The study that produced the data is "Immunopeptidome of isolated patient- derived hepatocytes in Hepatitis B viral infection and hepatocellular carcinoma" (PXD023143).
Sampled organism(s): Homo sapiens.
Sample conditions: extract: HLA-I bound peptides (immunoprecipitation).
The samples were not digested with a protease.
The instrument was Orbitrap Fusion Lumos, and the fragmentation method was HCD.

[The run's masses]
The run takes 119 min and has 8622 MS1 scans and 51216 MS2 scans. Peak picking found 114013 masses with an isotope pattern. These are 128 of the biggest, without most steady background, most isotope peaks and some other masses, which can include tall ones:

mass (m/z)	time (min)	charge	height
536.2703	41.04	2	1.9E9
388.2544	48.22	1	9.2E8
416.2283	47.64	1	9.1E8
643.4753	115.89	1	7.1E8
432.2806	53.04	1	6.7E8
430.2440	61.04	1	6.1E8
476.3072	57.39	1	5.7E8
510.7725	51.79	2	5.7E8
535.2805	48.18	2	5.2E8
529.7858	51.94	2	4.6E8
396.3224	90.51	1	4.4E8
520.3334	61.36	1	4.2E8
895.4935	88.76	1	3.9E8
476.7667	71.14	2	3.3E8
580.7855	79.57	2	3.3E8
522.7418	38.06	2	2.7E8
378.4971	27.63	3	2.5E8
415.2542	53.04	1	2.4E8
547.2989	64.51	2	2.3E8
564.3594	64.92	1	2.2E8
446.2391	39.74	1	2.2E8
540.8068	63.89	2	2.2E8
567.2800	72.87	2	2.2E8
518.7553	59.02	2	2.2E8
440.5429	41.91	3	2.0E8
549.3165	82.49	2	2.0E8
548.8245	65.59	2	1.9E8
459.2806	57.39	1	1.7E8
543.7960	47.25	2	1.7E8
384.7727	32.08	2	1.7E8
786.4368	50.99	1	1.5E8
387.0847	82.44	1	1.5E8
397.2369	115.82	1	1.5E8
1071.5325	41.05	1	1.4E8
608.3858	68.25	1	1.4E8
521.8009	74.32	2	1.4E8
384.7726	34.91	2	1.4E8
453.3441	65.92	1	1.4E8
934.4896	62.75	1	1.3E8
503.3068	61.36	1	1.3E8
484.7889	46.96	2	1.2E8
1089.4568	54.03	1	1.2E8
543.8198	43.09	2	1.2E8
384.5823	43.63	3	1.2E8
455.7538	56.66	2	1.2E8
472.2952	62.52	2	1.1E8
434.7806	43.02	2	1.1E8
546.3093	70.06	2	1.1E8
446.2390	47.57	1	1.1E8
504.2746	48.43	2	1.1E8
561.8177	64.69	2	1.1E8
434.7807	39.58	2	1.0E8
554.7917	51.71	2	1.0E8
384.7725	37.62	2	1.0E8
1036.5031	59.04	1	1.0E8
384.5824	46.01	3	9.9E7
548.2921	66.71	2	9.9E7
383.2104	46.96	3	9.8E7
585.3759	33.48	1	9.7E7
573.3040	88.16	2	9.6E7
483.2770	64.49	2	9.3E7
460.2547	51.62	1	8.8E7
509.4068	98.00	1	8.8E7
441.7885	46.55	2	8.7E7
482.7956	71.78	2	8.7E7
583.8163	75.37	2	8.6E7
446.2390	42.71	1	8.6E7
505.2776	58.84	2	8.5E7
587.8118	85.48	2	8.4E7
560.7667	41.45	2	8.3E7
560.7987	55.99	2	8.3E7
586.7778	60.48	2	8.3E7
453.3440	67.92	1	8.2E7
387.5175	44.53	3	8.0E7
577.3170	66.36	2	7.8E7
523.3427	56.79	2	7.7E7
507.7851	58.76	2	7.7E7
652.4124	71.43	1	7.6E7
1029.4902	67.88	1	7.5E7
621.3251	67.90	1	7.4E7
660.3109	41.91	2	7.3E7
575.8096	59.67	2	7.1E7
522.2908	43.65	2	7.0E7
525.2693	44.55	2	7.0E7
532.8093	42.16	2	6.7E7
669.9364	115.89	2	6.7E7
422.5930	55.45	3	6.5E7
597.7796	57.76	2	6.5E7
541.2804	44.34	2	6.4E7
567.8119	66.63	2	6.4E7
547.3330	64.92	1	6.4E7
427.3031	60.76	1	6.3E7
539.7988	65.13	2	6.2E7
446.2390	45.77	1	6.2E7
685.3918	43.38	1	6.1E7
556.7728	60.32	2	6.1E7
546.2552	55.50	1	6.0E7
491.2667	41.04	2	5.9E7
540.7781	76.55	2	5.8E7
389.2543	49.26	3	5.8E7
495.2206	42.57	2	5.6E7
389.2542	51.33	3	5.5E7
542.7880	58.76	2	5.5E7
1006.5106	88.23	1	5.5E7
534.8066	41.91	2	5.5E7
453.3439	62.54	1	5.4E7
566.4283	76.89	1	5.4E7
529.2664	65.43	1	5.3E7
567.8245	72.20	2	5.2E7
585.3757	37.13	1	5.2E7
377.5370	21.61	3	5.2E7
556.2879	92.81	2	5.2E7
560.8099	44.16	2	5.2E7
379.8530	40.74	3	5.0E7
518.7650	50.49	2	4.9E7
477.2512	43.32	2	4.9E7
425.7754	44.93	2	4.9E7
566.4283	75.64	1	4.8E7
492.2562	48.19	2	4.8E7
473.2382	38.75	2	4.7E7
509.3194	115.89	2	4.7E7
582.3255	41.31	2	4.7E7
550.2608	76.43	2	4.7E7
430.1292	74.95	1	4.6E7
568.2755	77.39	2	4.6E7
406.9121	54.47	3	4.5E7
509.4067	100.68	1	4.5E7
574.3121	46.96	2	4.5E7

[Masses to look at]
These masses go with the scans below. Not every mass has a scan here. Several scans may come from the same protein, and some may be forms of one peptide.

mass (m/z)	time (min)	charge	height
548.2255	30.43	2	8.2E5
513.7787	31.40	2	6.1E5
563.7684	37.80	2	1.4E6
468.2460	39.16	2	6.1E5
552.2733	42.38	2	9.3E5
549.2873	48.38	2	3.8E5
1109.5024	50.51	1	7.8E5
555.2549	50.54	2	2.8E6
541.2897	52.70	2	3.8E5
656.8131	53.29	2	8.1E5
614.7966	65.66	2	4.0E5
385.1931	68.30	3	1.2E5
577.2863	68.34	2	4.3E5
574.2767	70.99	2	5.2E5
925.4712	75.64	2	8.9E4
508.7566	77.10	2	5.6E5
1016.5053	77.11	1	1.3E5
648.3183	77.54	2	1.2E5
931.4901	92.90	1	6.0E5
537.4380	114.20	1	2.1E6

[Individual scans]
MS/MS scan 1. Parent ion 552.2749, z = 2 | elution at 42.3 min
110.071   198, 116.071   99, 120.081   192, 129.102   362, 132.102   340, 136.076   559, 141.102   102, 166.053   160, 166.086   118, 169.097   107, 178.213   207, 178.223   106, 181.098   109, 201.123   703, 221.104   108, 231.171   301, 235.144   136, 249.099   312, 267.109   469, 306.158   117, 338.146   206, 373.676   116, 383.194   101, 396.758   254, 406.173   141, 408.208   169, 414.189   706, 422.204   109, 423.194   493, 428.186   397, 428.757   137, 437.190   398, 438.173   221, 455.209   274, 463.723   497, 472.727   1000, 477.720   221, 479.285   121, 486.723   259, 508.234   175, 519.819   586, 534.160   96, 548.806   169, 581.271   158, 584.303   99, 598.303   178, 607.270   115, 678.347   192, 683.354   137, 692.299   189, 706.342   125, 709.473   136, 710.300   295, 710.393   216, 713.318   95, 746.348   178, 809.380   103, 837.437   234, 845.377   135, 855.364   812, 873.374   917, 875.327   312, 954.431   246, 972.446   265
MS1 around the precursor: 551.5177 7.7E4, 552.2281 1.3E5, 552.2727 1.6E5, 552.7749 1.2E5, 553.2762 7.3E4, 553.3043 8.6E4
What each peak is: H immonium 110.071, y1 132.102, Y immonium 136.076, y2 231.171, b2-H2O 249.099, b2 267.109, b3 338.146, b7-H2O++ 428.186, b7++ 437.190, b8-H2O++ 477.720, b8++ 486.723, b5 581.271, b6-H2O 692.299, y7 837.437, a7 845.377, b7-H2O 855.364, b7 873.374, b8-H2O 954.431, b8 972.446
Top candidate: EHAKDEYVL - 95%
From: Junctional adhesion molecule-like (JAML, Q86YT9)

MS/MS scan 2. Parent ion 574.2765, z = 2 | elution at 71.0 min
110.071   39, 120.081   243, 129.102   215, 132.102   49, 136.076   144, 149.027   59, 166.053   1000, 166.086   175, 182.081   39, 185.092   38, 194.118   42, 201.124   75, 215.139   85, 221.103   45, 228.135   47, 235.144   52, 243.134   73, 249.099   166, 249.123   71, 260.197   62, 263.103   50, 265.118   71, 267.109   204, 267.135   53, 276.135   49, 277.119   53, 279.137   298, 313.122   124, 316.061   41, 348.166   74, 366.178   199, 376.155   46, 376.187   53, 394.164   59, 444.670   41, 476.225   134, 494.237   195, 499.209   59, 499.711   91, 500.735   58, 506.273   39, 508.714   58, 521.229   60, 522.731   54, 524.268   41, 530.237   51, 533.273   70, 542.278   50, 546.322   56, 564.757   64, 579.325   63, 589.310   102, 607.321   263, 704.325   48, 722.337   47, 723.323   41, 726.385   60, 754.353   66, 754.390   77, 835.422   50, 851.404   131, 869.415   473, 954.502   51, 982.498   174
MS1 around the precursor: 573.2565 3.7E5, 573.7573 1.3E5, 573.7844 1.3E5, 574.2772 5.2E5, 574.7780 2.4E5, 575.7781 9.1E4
What each peak is: H immonium 110.071, F immonium 120.081, y1 166.053, y2-CH4SO 215.139, internal VQ 228.135, b2-H2O 249.099, internal FD 263.103, b2 267.109, y2 279.137, b3-H2O 348.166, b3 366.178, y3-H2O 376.155, internal LFD 376.187, y3 394.164, b4-H2O 476.225, b4 494.237, precursor-CH4SO++ 542.278, a5 579.325, b5-H2O 589.310, b5 607.321, b6 754.390, b7-H2O 851.404, b7 869.415, a8 954.502, b8 982.498
Top candidate: EHVQLFDLM[Oxidation] - 99%
From: Dual specificity protein kinase CLK3 (CLK3, P49761)

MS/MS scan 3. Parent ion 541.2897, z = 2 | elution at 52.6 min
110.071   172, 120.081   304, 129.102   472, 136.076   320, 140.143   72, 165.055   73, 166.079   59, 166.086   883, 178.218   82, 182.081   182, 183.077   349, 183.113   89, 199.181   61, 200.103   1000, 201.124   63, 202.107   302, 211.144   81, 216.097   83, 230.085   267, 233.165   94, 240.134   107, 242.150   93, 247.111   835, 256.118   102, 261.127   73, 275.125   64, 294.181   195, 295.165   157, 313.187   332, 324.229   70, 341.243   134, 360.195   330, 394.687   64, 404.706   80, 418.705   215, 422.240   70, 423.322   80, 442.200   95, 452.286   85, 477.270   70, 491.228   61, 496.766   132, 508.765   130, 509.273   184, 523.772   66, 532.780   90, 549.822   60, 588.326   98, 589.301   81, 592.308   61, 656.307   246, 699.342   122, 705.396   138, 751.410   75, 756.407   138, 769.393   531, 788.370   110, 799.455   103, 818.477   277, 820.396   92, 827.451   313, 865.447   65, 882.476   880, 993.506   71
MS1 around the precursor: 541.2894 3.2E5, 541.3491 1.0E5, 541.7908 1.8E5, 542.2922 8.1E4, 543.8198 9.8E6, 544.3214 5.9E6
What each peak is: F immonium 120.081, y1 166.086, b2-NH3 183.077, b2 200.103, internal SQ 216.097, internal QL 242.150, internal LM[Oxidation] 261.127, y2 294.181, b3 313.187, y3 422.240, internal M[Oxidation]SQK 491.228, y8-H2O++ 496.766, y4 509.273, precursor-NH3++ 532.780, y5-CH4SO 592.308, y5 656.307, y6-CH4SO 705.396, y6 769.393, y7-CH4SO 818.477, y7-NH3 865.447, y7 882.476, y8-NH3 993.506
Top candidate: AQLLM[Oxidation]SQKF - 99%
From: Disks large-associated protein 2 (DLGAP2, Q9P1A6) (or a close relative)

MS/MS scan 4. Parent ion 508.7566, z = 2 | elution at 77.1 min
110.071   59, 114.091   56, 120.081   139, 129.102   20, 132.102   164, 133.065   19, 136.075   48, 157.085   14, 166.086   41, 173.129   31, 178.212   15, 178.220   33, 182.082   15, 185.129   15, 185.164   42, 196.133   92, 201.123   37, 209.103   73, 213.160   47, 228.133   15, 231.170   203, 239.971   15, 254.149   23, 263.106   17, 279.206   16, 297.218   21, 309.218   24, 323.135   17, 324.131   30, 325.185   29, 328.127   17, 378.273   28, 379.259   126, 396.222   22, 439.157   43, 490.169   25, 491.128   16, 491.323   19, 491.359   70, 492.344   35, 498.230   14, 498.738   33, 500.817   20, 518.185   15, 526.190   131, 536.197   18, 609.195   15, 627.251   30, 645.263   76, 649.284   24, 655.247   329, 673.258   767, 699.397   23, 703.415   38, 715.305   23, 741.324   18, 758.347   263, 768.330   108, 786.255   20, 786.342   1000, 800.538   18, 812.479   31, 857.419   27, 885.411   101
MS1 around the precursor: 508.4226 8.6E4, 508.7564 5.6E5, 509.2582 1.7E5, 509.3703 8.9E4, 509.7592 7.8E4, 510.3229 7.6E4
What each peak is: H immonium 110.071, y1-H2O 114.091, F immonium 120.081, y1 132.102, b2 209.103, y2-H2O 213.160, y2 231.170, b3 324.131, b6-H2O++ 328.127, b4 439.157, y4 491.323, b5 526.190, a6 645.263, b6-H2O 655.247, b6 673.258, a7 758.347, b7-H2O 768.330, b7 786.342, a8 857.419, b8 885.411
Top candidate: HADDSFLVL - 99%
From: Protein phosphatase Mn(2+)-dependent 1K (PPM1K, Q8N3J5)

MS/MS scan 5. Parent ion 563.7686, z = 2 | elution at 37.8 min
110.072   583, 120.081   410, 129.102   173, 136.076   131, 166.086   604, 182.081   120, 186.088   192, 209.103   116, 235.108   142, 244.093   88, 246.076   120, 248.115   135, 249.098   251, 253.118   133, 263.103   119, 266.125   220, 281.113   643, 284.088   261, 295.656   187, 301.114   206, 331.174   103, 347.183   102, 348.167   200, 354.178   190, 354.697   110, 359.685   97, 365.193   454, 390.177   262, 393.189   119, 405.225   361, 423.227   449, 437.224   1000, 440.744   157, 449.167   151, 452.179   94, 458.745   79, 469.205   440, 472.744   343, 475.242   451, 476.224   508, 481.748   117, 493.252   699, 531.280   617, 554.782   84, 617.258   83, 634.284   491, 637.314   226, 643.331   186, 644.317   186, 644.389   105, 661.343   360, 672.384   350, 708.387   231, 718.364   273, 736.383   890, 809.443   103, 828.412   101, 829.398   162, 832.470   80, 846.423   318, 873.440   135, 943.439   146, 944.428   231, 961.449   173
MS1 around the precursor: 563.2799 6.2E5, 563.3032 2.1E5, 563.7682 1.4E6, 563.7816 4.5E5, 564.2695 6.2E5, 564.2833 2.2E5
What each peak is: H immonium 110.072, F immonium 120.081, y1 166.086, internal GQ 186.088, internal QD 244.093, b2-H2O 248.115, b2-NH3 249.098, y2-H2O 263.103, b2 266.125, y2 281.113, b5++ 295.656, internal GQD 301.114, b6++ 331.174, b3-H2O 347.183, b3-NH3 348.167, internal QPAG 354.178, b7++ 359.685, b3 365.193, y4-NH3 449.167, internal PAGQD 469.205, b4-H2O 475.242, b4-NH3 476.224, b4 493.252, y6-NH3 617.258, y6 634.284, b6-H2O 643.331, b6-NH3 644.317, b6 661.343, b7 718.364, b8-H2O 828.412, b8-NH3 829.398, b8 846.423, b9-H2O 943.439, b9-NH3 944.428, b9 961.449
Top candidate: QHVQPAGQDF - 99%
From: Docking protein 2 (DOK2, O60496)

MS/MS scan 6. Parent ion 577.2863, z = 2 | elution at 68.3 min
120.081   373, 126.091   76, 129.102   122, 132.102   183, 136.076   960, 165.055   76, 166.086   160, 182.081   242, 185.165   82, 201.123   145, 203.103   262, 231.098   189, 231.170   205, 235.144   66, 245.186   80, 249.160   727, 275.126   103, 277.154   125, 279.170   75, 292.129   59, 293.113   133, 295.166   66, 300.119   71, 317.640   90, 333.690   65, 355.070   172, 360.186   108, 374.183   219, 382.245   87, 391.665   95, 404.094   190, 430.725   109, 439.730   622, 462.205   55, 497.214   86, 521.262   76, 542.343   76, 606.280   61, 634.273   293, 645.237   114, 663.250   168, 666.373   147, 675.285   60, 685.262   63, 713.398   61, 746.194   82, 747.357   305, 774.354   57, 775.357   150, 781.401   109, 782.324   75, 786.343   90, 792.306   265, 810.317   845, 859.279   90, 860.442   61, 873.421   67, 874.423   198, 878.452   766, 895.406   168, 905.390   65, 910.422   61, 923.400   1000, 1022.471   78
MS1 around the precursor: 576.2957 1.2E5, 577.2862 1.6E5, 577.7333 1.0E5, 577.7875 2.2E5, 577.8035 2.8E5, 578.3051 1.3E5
Compared with scan 4, the neutral mass is about 137.06 Da heavier. The peaks in common include scan 4's y1 and y2. Moved by the same mass: that scan's b5 to 663.250 (b6 here), b6 to 810.317 (b7 here), b7 to 923.400 (b8 here), b8 to 1022.471 (b9 here).
What each peak is: F immonium 120.081, y1 132.102, y2 231.170, b2 275.126, b8++ 462.205, b6-H2O 645.237, b6 663.250, a7 782.324, b7-H2O 792.306, b7 810.317, a8 895.406, b8-H2O 905.390, b8 923.400, b9 1022.471
Top candidate: HHADDSFLVL - 90%
From: Protein phosphatase Mn(2+)-dependent 1K (PPM1K, Q8N3J5)

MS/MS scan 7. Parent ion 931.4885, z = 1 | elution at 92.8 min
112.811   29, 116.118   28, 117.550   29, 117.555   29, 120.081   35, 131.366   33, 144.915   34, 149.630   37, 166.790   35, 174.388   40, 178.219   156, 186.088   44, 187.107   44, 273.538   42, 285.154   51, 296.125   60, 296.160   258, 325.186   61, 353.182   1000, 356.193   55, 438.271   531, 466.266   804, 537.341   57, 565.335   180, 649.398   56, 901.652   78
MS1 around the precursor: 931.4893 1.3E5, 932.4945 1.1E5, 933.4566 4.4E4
What each peak is: internal AN 186.088, internal VAN 285.154, y2 296.125, b3 296.160, a4 325.186, b4 353.182, a5 438.271, b5 466.266, a6 537.341, b6 565.335
Top candidate: [Gln->pyro-Glu]-QLAGLVANY - 99%
From: Alpha-N-acetylglucosaminidase (NAGLU, P54802)

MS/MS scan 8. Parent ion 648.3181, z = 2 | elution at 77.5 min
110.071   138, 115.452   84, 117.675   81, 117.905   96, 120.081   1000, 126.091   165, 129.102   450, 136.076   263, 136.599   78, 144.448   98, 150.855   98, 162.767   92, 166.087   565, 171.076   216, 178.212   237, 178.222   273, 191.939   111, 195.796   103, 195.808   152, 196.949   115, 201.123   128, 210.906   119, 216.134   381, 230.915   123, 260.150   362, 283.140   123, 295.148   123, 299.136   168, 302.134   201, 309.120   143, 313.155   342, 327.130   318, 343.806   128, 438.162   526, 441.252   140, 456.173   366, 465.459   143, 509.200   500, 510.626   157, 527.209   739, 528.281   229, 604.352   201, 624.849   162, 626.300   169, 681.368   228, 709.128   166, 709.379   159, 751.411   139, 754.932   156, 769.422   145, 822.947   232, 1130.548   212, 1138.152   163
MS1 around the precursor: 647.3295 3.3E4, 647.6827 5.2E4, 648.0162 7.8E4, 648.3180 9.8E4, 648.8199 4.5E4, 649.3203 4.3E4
What each peak is: F immonium 120.081, y1 166.087, internal SK 216.134, a3 299.136, internal TEA 302.134, b3-H2O 309.120, y2 313.155, b3 327.130, b4-H2O 438.162, y3 441.252, b4 456.173, b5-H2O 509.200, b5 527.209, y4 528.281, y6-H2O 751.411, y6 769.422, b10 1130.548
Top candidate: [Gln->pyro-Glu]-QNTEALQSKFF - 99%
From: 2,4-dienoyl-CoA reductase [(3E)-enoyl-CoA-producing], mitochondrial (DECR1, Q16698)

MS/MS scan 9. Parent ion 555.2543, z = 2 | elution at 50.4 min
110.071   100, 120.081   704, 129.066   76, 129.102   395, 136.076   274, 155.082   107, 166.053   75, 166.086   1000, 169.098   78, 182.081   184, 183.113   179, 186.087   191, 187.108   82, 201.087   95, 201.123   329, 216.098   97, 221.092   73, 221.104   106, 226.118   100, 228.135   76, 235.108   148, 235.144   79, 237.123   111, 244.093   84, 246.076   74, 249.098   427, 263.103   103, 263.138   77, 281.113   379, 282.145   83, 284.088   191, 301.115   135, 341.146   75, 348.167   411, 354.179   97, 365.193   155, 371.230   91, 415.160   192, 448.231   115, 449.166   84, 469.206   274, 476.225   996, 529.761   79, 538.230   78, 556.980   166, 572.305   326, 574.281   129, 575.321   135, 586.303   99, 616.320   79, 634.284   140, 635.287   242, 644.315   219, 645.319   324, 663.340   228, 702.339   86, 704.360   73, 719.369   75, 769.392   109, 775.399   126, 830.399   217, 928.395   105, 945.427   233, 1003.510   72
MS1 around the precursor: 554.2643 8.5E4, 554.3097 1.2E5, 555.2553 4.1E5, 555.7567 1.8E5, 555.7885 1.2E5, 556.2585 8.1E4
Compared with scan 5, the neutral mass is about 17.03 Da lighter. Shared peaks include that scan's y1, y2 and y6. Shifted by that mass: that scan's b2 to 249.098, b3 to 348.167, b4 to 476.225, b6 to 644.315.
What each peak is: H immonium 110.071, F immonium 120.081, y1 166.086, a2 221.104, internal PAG 226.118, b2 249.098, y2-H2O 263.103, y2 281.113, internal GQD 301.115, b3 348.167, internal QPAG 354.179, internal HVQ 365.193, a4 448.231, y4-NH3 449.166, internal PAGQD 469.206, b4 476.225, a6 616.320, y6 634.284, b6 644.315
Top candidate: [Gln->pyro-Glu]-QHVQPAGQDF - 99%
From: Docking protein 2 (DOK2, O60496)

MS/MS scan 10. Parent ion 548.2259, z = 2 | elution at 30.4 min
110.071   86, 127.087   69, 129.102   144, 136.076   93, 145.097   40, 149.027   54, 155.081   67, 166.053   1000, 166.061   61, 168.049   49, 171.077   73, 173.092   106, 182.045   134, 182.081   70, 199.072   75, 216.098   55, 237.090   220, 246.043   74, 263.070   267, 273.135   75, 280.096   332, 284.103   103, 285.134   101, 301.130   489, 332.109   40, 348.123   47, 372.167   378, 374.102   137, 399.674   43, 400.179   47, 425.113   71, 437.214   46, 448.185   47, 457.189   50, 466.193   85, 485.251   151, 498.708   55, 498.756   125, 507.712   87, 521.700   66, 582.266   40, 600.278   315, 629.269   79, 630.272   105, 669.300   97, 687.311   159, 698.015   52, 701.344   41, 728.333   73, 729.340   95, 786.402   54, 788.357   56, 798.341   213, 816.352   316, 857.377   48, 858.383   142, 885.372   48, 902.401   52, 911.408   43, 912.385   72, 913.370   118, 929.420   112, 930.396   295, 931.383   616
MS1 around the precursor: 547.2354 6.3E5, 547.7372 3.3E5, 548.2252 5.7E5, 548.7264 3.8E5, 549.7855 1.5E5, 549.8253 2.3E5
What each peak is: H immonium 110.071, Y immonium 136.076, y1 166.053, y2-CH4SO 216.098, y2-NH3 263.070, a2 273.135, y2 280.096, b2 301.130, internal DSE 332.109, b3 372.167, b7-H2O++ 399.674, internal HALD 437.214, b8-NH3++ 457.189, b4 485.251, b5-H2O 582.266, b5 600.278, b6-H2O 669.300, b6 687.311, a7 788.357, b7-H2O 798.341, b7 816.352, a8 902.401, b8-H2O 912.385, b8-NH3 913.370, b8 930.396
Top candidate: YHALDSENM[Oxidation] - 99%
From: Endothelial PAS domain-containing protein 1 (EPAS1, Q99814)

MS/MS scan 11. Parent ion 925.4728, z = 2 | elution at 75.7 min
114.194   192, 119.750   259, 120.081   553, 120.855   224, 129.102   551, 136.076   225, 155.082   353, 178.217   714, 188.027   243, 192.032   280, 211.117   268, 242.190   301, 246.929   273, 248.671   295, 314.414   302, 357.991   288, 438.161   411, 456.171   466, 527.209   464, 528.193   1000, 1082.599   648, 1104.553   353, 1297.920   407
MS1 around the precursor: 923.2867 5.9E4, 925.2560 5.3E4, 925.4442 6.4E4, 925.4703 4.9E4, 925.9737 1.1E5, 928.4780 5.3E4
What each peak is: -
Top candidate: no confident match

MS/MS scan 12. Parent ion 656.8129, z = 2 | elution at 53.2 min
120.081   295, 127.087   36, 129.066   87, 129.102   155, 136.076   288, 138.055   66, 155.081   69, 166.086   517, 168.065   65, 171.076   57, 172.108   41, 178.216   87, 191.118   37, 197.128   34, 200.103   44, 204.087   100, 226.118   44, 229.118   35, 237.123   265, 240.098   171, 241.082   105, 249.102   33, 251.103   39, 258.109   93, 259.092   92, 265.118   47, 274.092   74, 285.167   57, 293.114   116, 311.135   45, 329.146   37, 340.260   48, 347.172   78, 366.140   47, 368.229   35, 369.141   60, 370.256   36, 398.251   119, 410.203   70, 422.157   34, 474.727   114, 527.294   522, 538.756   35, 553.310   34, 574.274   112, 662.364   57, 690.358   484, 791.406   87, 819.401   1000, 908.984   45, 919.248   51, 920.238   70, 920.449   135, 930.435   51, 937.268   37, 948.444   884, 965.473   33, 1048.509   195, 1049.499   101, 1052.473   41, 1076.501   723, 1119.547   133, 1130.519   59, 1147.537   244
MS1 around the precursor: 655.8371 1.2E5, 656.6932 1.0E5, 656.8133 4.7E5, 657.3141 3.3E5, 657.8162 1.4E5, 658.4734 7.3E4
What each peak is: F immonium 120.081, Y immonium 136.076, y1 166.086, internal QA-CO 172.108, internal QA 200.103, y2 237.123, internal EQ-H2O 240.098, internal EE-H2O 241.082, internal EQ 258.109, internal EE 259.092, internal EY-CO 265.118, b2 285.167, internal EY 293.114, internal EQA-H2O 311.135, internal EQA 329.146, y3-H2O 347.172, a3 370.256, b3 398.251, b6++ 410.203, internal EYE 422.157, b7++ 474.727, b4 527.294, b8++ 538.756, b9++ 574.274, a5 662.364, b5 690.358, a6 791.406, b6 819.401, a7 920.449, b7-H2O 930.435, b7 948.444, a8 1048.509, b8 1076.501, a9 1119.547, b9-NH3 1130.519, b9 1147.537
Top candidate: RQLEYEEQAF - 99%
From: Endothelial PAS domain-containing protein 1 (EPAS1, Q99814)

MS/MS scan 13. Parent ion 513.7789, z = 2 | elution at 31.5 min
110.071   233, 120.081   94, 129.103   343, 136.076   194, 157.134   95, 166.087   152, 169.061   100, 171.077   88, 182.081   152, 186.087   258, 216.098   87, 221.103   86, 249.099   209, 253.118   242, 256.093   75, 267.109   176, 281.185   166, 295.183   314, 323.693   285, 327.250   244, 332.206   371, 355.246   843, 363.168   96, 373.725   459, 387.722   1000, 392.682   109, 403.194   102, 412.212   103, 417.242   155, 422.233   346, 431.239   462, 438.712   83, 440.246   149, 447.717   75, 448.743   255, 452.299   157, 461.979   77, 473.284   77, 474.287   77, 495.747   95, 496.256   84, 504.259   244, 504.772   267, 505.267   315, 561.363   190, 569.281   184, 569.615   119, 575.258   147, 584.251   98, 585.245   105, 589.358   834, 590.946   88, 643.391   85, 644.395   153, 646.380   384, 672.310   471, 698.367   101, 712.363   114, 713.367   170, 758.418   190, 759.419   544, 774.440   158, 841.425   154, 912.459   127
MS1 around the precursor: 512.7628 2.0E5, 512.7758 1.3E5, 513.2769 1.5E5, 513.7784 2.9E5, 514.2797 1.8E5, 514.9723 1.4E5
What each peak is: H immonium 110.071, F immonium 120.081, y1 166.087, internal GQ 186.087, internal QS 216.098, y2 253.118, b5++ 295.183, b6++ 323.693, a3 327.250, b3 355.246, y3-H2O 363.168, b7++ 387.722, b8-H2O++ 422.233, b8++ 431.239, b4 452.299, precursor-H2O++ 504.772, precursor-NH3++ 505.267, a5 561.363, y5 575.258, b5 589.358, b6 646.380, y6 672.310, b7 774.440
Top candidate: RVVPHGQSF - 99%
From: Calpain-1 catalytic subunit (CAPN1, P07384)

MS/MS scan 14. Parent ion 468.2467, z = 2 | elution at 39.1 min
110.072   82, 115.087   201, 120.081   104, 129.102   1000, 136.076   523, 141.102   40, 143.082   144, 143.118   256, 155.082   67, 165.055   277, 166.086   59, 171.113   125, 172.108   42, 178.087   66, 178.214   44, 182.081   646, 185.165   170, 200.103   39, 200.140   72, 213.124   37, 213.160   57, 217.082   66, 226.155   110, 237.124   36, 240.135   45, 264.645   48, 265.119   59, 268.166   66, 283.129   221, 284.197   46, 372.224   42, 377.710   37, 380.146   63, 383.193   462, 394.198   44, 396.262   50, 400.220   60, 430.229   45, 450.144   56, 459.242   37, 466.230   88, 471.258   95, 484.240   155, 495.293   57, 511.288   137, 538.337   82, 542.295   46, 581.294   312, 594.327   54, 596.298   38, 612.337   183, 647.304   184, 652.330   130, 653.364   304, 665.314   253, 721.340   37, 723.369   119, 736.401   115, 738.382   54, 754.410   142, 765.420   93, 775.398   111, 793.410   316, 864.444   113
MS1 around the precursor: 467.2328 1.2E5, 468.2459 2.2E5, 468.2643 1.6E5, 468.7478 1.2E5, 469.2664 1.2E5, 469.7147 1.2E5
What each peak is: a2 115.087, Y immonium 136.076, b2 143.082, internal GL-CO 143.118, internal PG 155.082, internal GL 171.113, y1 182.081, internal AK 200.140, internal DT 217.082, internal KP 226.155, y2-H2O 265.119, internal PGL 268.166, y2 283.129, b8++ 377.710, y3-H2O 380.146, internal PGLD 383.193, internal KPGL 396.262, precursor-H2O++ 459.242, internal PGLDT 484.240, b6 538.337, y6-H2O 647.304, b7 653.364, y6 665.314, b8-H2O 736.401, b8 754.410, y7-H2O 775.398, y7 793.410, y8 864.444
Top candidate: AAKPGLDTY - 99%
From: Alpha-N-acetylglucosaminidase (NAGLU, P54802)

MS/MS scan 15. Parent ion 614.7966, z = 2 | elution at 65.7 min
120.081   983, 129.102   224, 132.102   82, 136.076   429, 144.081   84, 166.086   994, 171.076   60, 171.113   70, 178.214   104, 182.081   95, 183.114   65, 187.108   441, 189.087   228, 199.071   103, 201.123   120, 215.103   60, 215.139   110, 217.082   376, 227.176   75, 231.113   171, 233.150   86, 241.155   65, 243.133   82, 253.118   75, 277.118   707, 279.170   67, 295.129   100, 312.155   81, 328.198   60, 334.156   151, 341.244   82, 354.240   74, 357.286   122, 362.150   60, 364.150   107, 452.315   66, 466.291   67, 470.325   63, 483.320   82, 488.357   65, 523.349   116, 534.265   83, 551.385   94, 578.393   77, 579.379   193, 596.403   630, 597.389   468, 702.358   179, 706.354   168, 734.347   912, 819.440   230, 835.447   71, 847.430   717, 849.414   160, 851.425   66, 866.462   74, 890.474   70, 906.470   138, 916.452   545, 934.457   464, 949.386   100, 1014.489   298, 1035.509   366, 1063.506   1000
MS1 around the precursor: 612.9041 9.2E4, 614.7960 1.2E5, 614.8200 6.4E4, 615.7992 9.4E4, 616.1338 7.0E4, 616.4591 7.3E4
What each peak is: F immonium 120.081, Y immonium 136.076, y1 166.086, internal IS-H2O 183.114, a2 187.108, internal SE-CO 189.087, internal SE-H2O 199.071, internal IS 201.123, b2 215.103, internal EI-CO 215.139, internal SE 217.082, internal EI 243.133, y2-H2O 277.118, y2 295.129, y3-H2O 364.150, b4 534.265, a6 706.354, b6 734.347, a7 819.440, b7 847.430, y7 851.425, a8 906.470, b8-H2O 916.452, b8 934.457, y8 1014.489, a9 1035.509, b9 1063.506
Top candidate: DVYRAEISEF - 99%
From: Protocadherin Fat 1 (FAT1, Q14517)

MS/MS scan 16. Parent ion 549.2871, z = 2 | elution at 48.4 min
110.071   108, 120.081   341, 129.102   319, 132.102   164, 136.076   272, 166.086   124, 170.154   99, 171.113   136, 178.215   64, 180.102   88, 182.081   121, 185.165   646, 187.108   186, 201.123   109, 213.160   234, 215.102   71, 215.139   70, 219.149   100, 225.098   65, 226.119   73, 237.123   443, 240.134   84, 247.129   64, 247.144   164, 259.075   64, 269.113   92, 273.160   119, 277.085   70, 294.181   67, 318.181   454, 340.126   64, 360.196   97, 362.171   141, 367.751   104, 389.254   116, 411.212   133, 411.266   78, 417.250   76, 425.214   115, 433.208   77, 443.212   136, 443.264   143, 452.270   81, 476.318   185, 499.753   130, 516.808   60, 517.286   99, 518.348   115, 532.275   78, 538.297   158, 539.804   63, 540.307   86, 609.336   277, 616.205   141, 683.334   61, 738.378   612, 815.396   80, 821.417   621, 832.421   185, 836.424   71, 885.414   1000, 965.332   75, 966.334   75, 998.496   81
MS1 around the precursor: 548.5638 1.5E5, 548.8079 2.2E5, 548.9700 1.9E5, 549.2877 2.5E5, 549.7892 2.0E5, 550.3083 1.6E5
What each peak is: Y immonium 136.076, y1 182.081, a2 185.165, b2 213.160, y2 269.113, b3 360.196, y7-CH4SO++ 411.212, y3 425.214, y7++ 443.212, y8++ 499.753, precursor-CH4SO++ 517.286, y4 538.297, y5 609.336, y6 738.378, y7-CH4SO 821.417, y7 885.414, y8 998.496
Top candidate: VIM[Oxidation]EALRSY - 99%
From: Chaperone Ric-8A (RIC8A, Q9NPQ8)

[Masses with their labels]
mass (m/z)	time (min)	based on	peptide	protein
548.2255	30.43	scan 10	YHALDSENM[Oxidation]	EPAS1
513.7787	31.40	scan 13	RVVPHGQSF	CAPN1
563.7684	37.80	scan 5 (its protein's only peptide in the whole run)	QHVQPAGQDF	DOK2 (rests on one peptide)
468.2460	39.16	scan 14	AAKPGLDTY	NAGLU
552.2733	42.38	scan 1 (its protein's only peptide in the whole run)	EHAKDEYVL	JAML (rests on one peptide)
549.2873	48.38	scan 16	VIM[Oxidation]EALRSY	RIC8A
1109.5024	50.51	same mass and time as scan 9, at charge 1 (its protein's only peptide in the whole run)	[Gln->pyro-Glu]-QHVQPAGQDF	DOK2 (rests on one peptide)
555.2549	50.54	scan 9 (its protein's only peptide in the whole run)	[Gln->pyro-Glu]-QHVQPAGQDF	DOK2 (rests on one peptide)
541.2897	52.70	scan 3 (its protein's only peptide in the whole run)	AQLLM[Oxidation]SQKF	DLGAP2 (or a close relative) (rests on one peptide)
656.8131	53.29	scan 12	RQLEYEEQAF	EPAS1
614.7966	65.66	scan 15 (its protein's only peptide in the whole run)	DVYRAEISEF	FAT1 (rests on one peptide)
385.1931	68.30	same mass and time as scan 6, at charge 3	HHADDSFLVL	PPM1K
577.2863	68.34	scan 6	HHADDSFLVL	PPM1K
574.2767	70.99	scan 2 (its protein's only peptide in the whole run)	EHVQLFDLM[Oxidation]	CLK3 (rests on one peptide)
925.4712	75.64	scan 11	no label	-
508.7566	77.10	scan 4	HADDSFLVL	PPM1K
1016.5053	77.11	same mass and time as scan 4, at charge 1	HADDSFLVL	PPM1K
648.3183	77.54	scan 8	[Gln->pyro-Glu]-QNTEALQSKFF	DECR1
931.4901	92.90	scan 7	[Gln->pyro-Glu]-QLAGLVANY	NAGLU
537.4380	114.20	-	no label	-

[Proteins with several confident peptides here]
- Scans 4 and 6: 2 peptides of Protein phosphatase Mn(2+)-dependent 1K (PPM1K, Q8N3J5). These scans cover residues 286-295 of its 372 residues.
- Scans 7 and 14: 2 peptides of Alpha-N-acetylglucosaminidase (NAGLU, P54802). These scans cover residues 57-65 and 662-670 of its 743 residues.
- Scans 10 and 12: 2 peptides of Endothelial PAS domain-containing protein 1 (EPAS1, Q99814). These scans cover residues 281-289 and 710-719 of its 870 residues.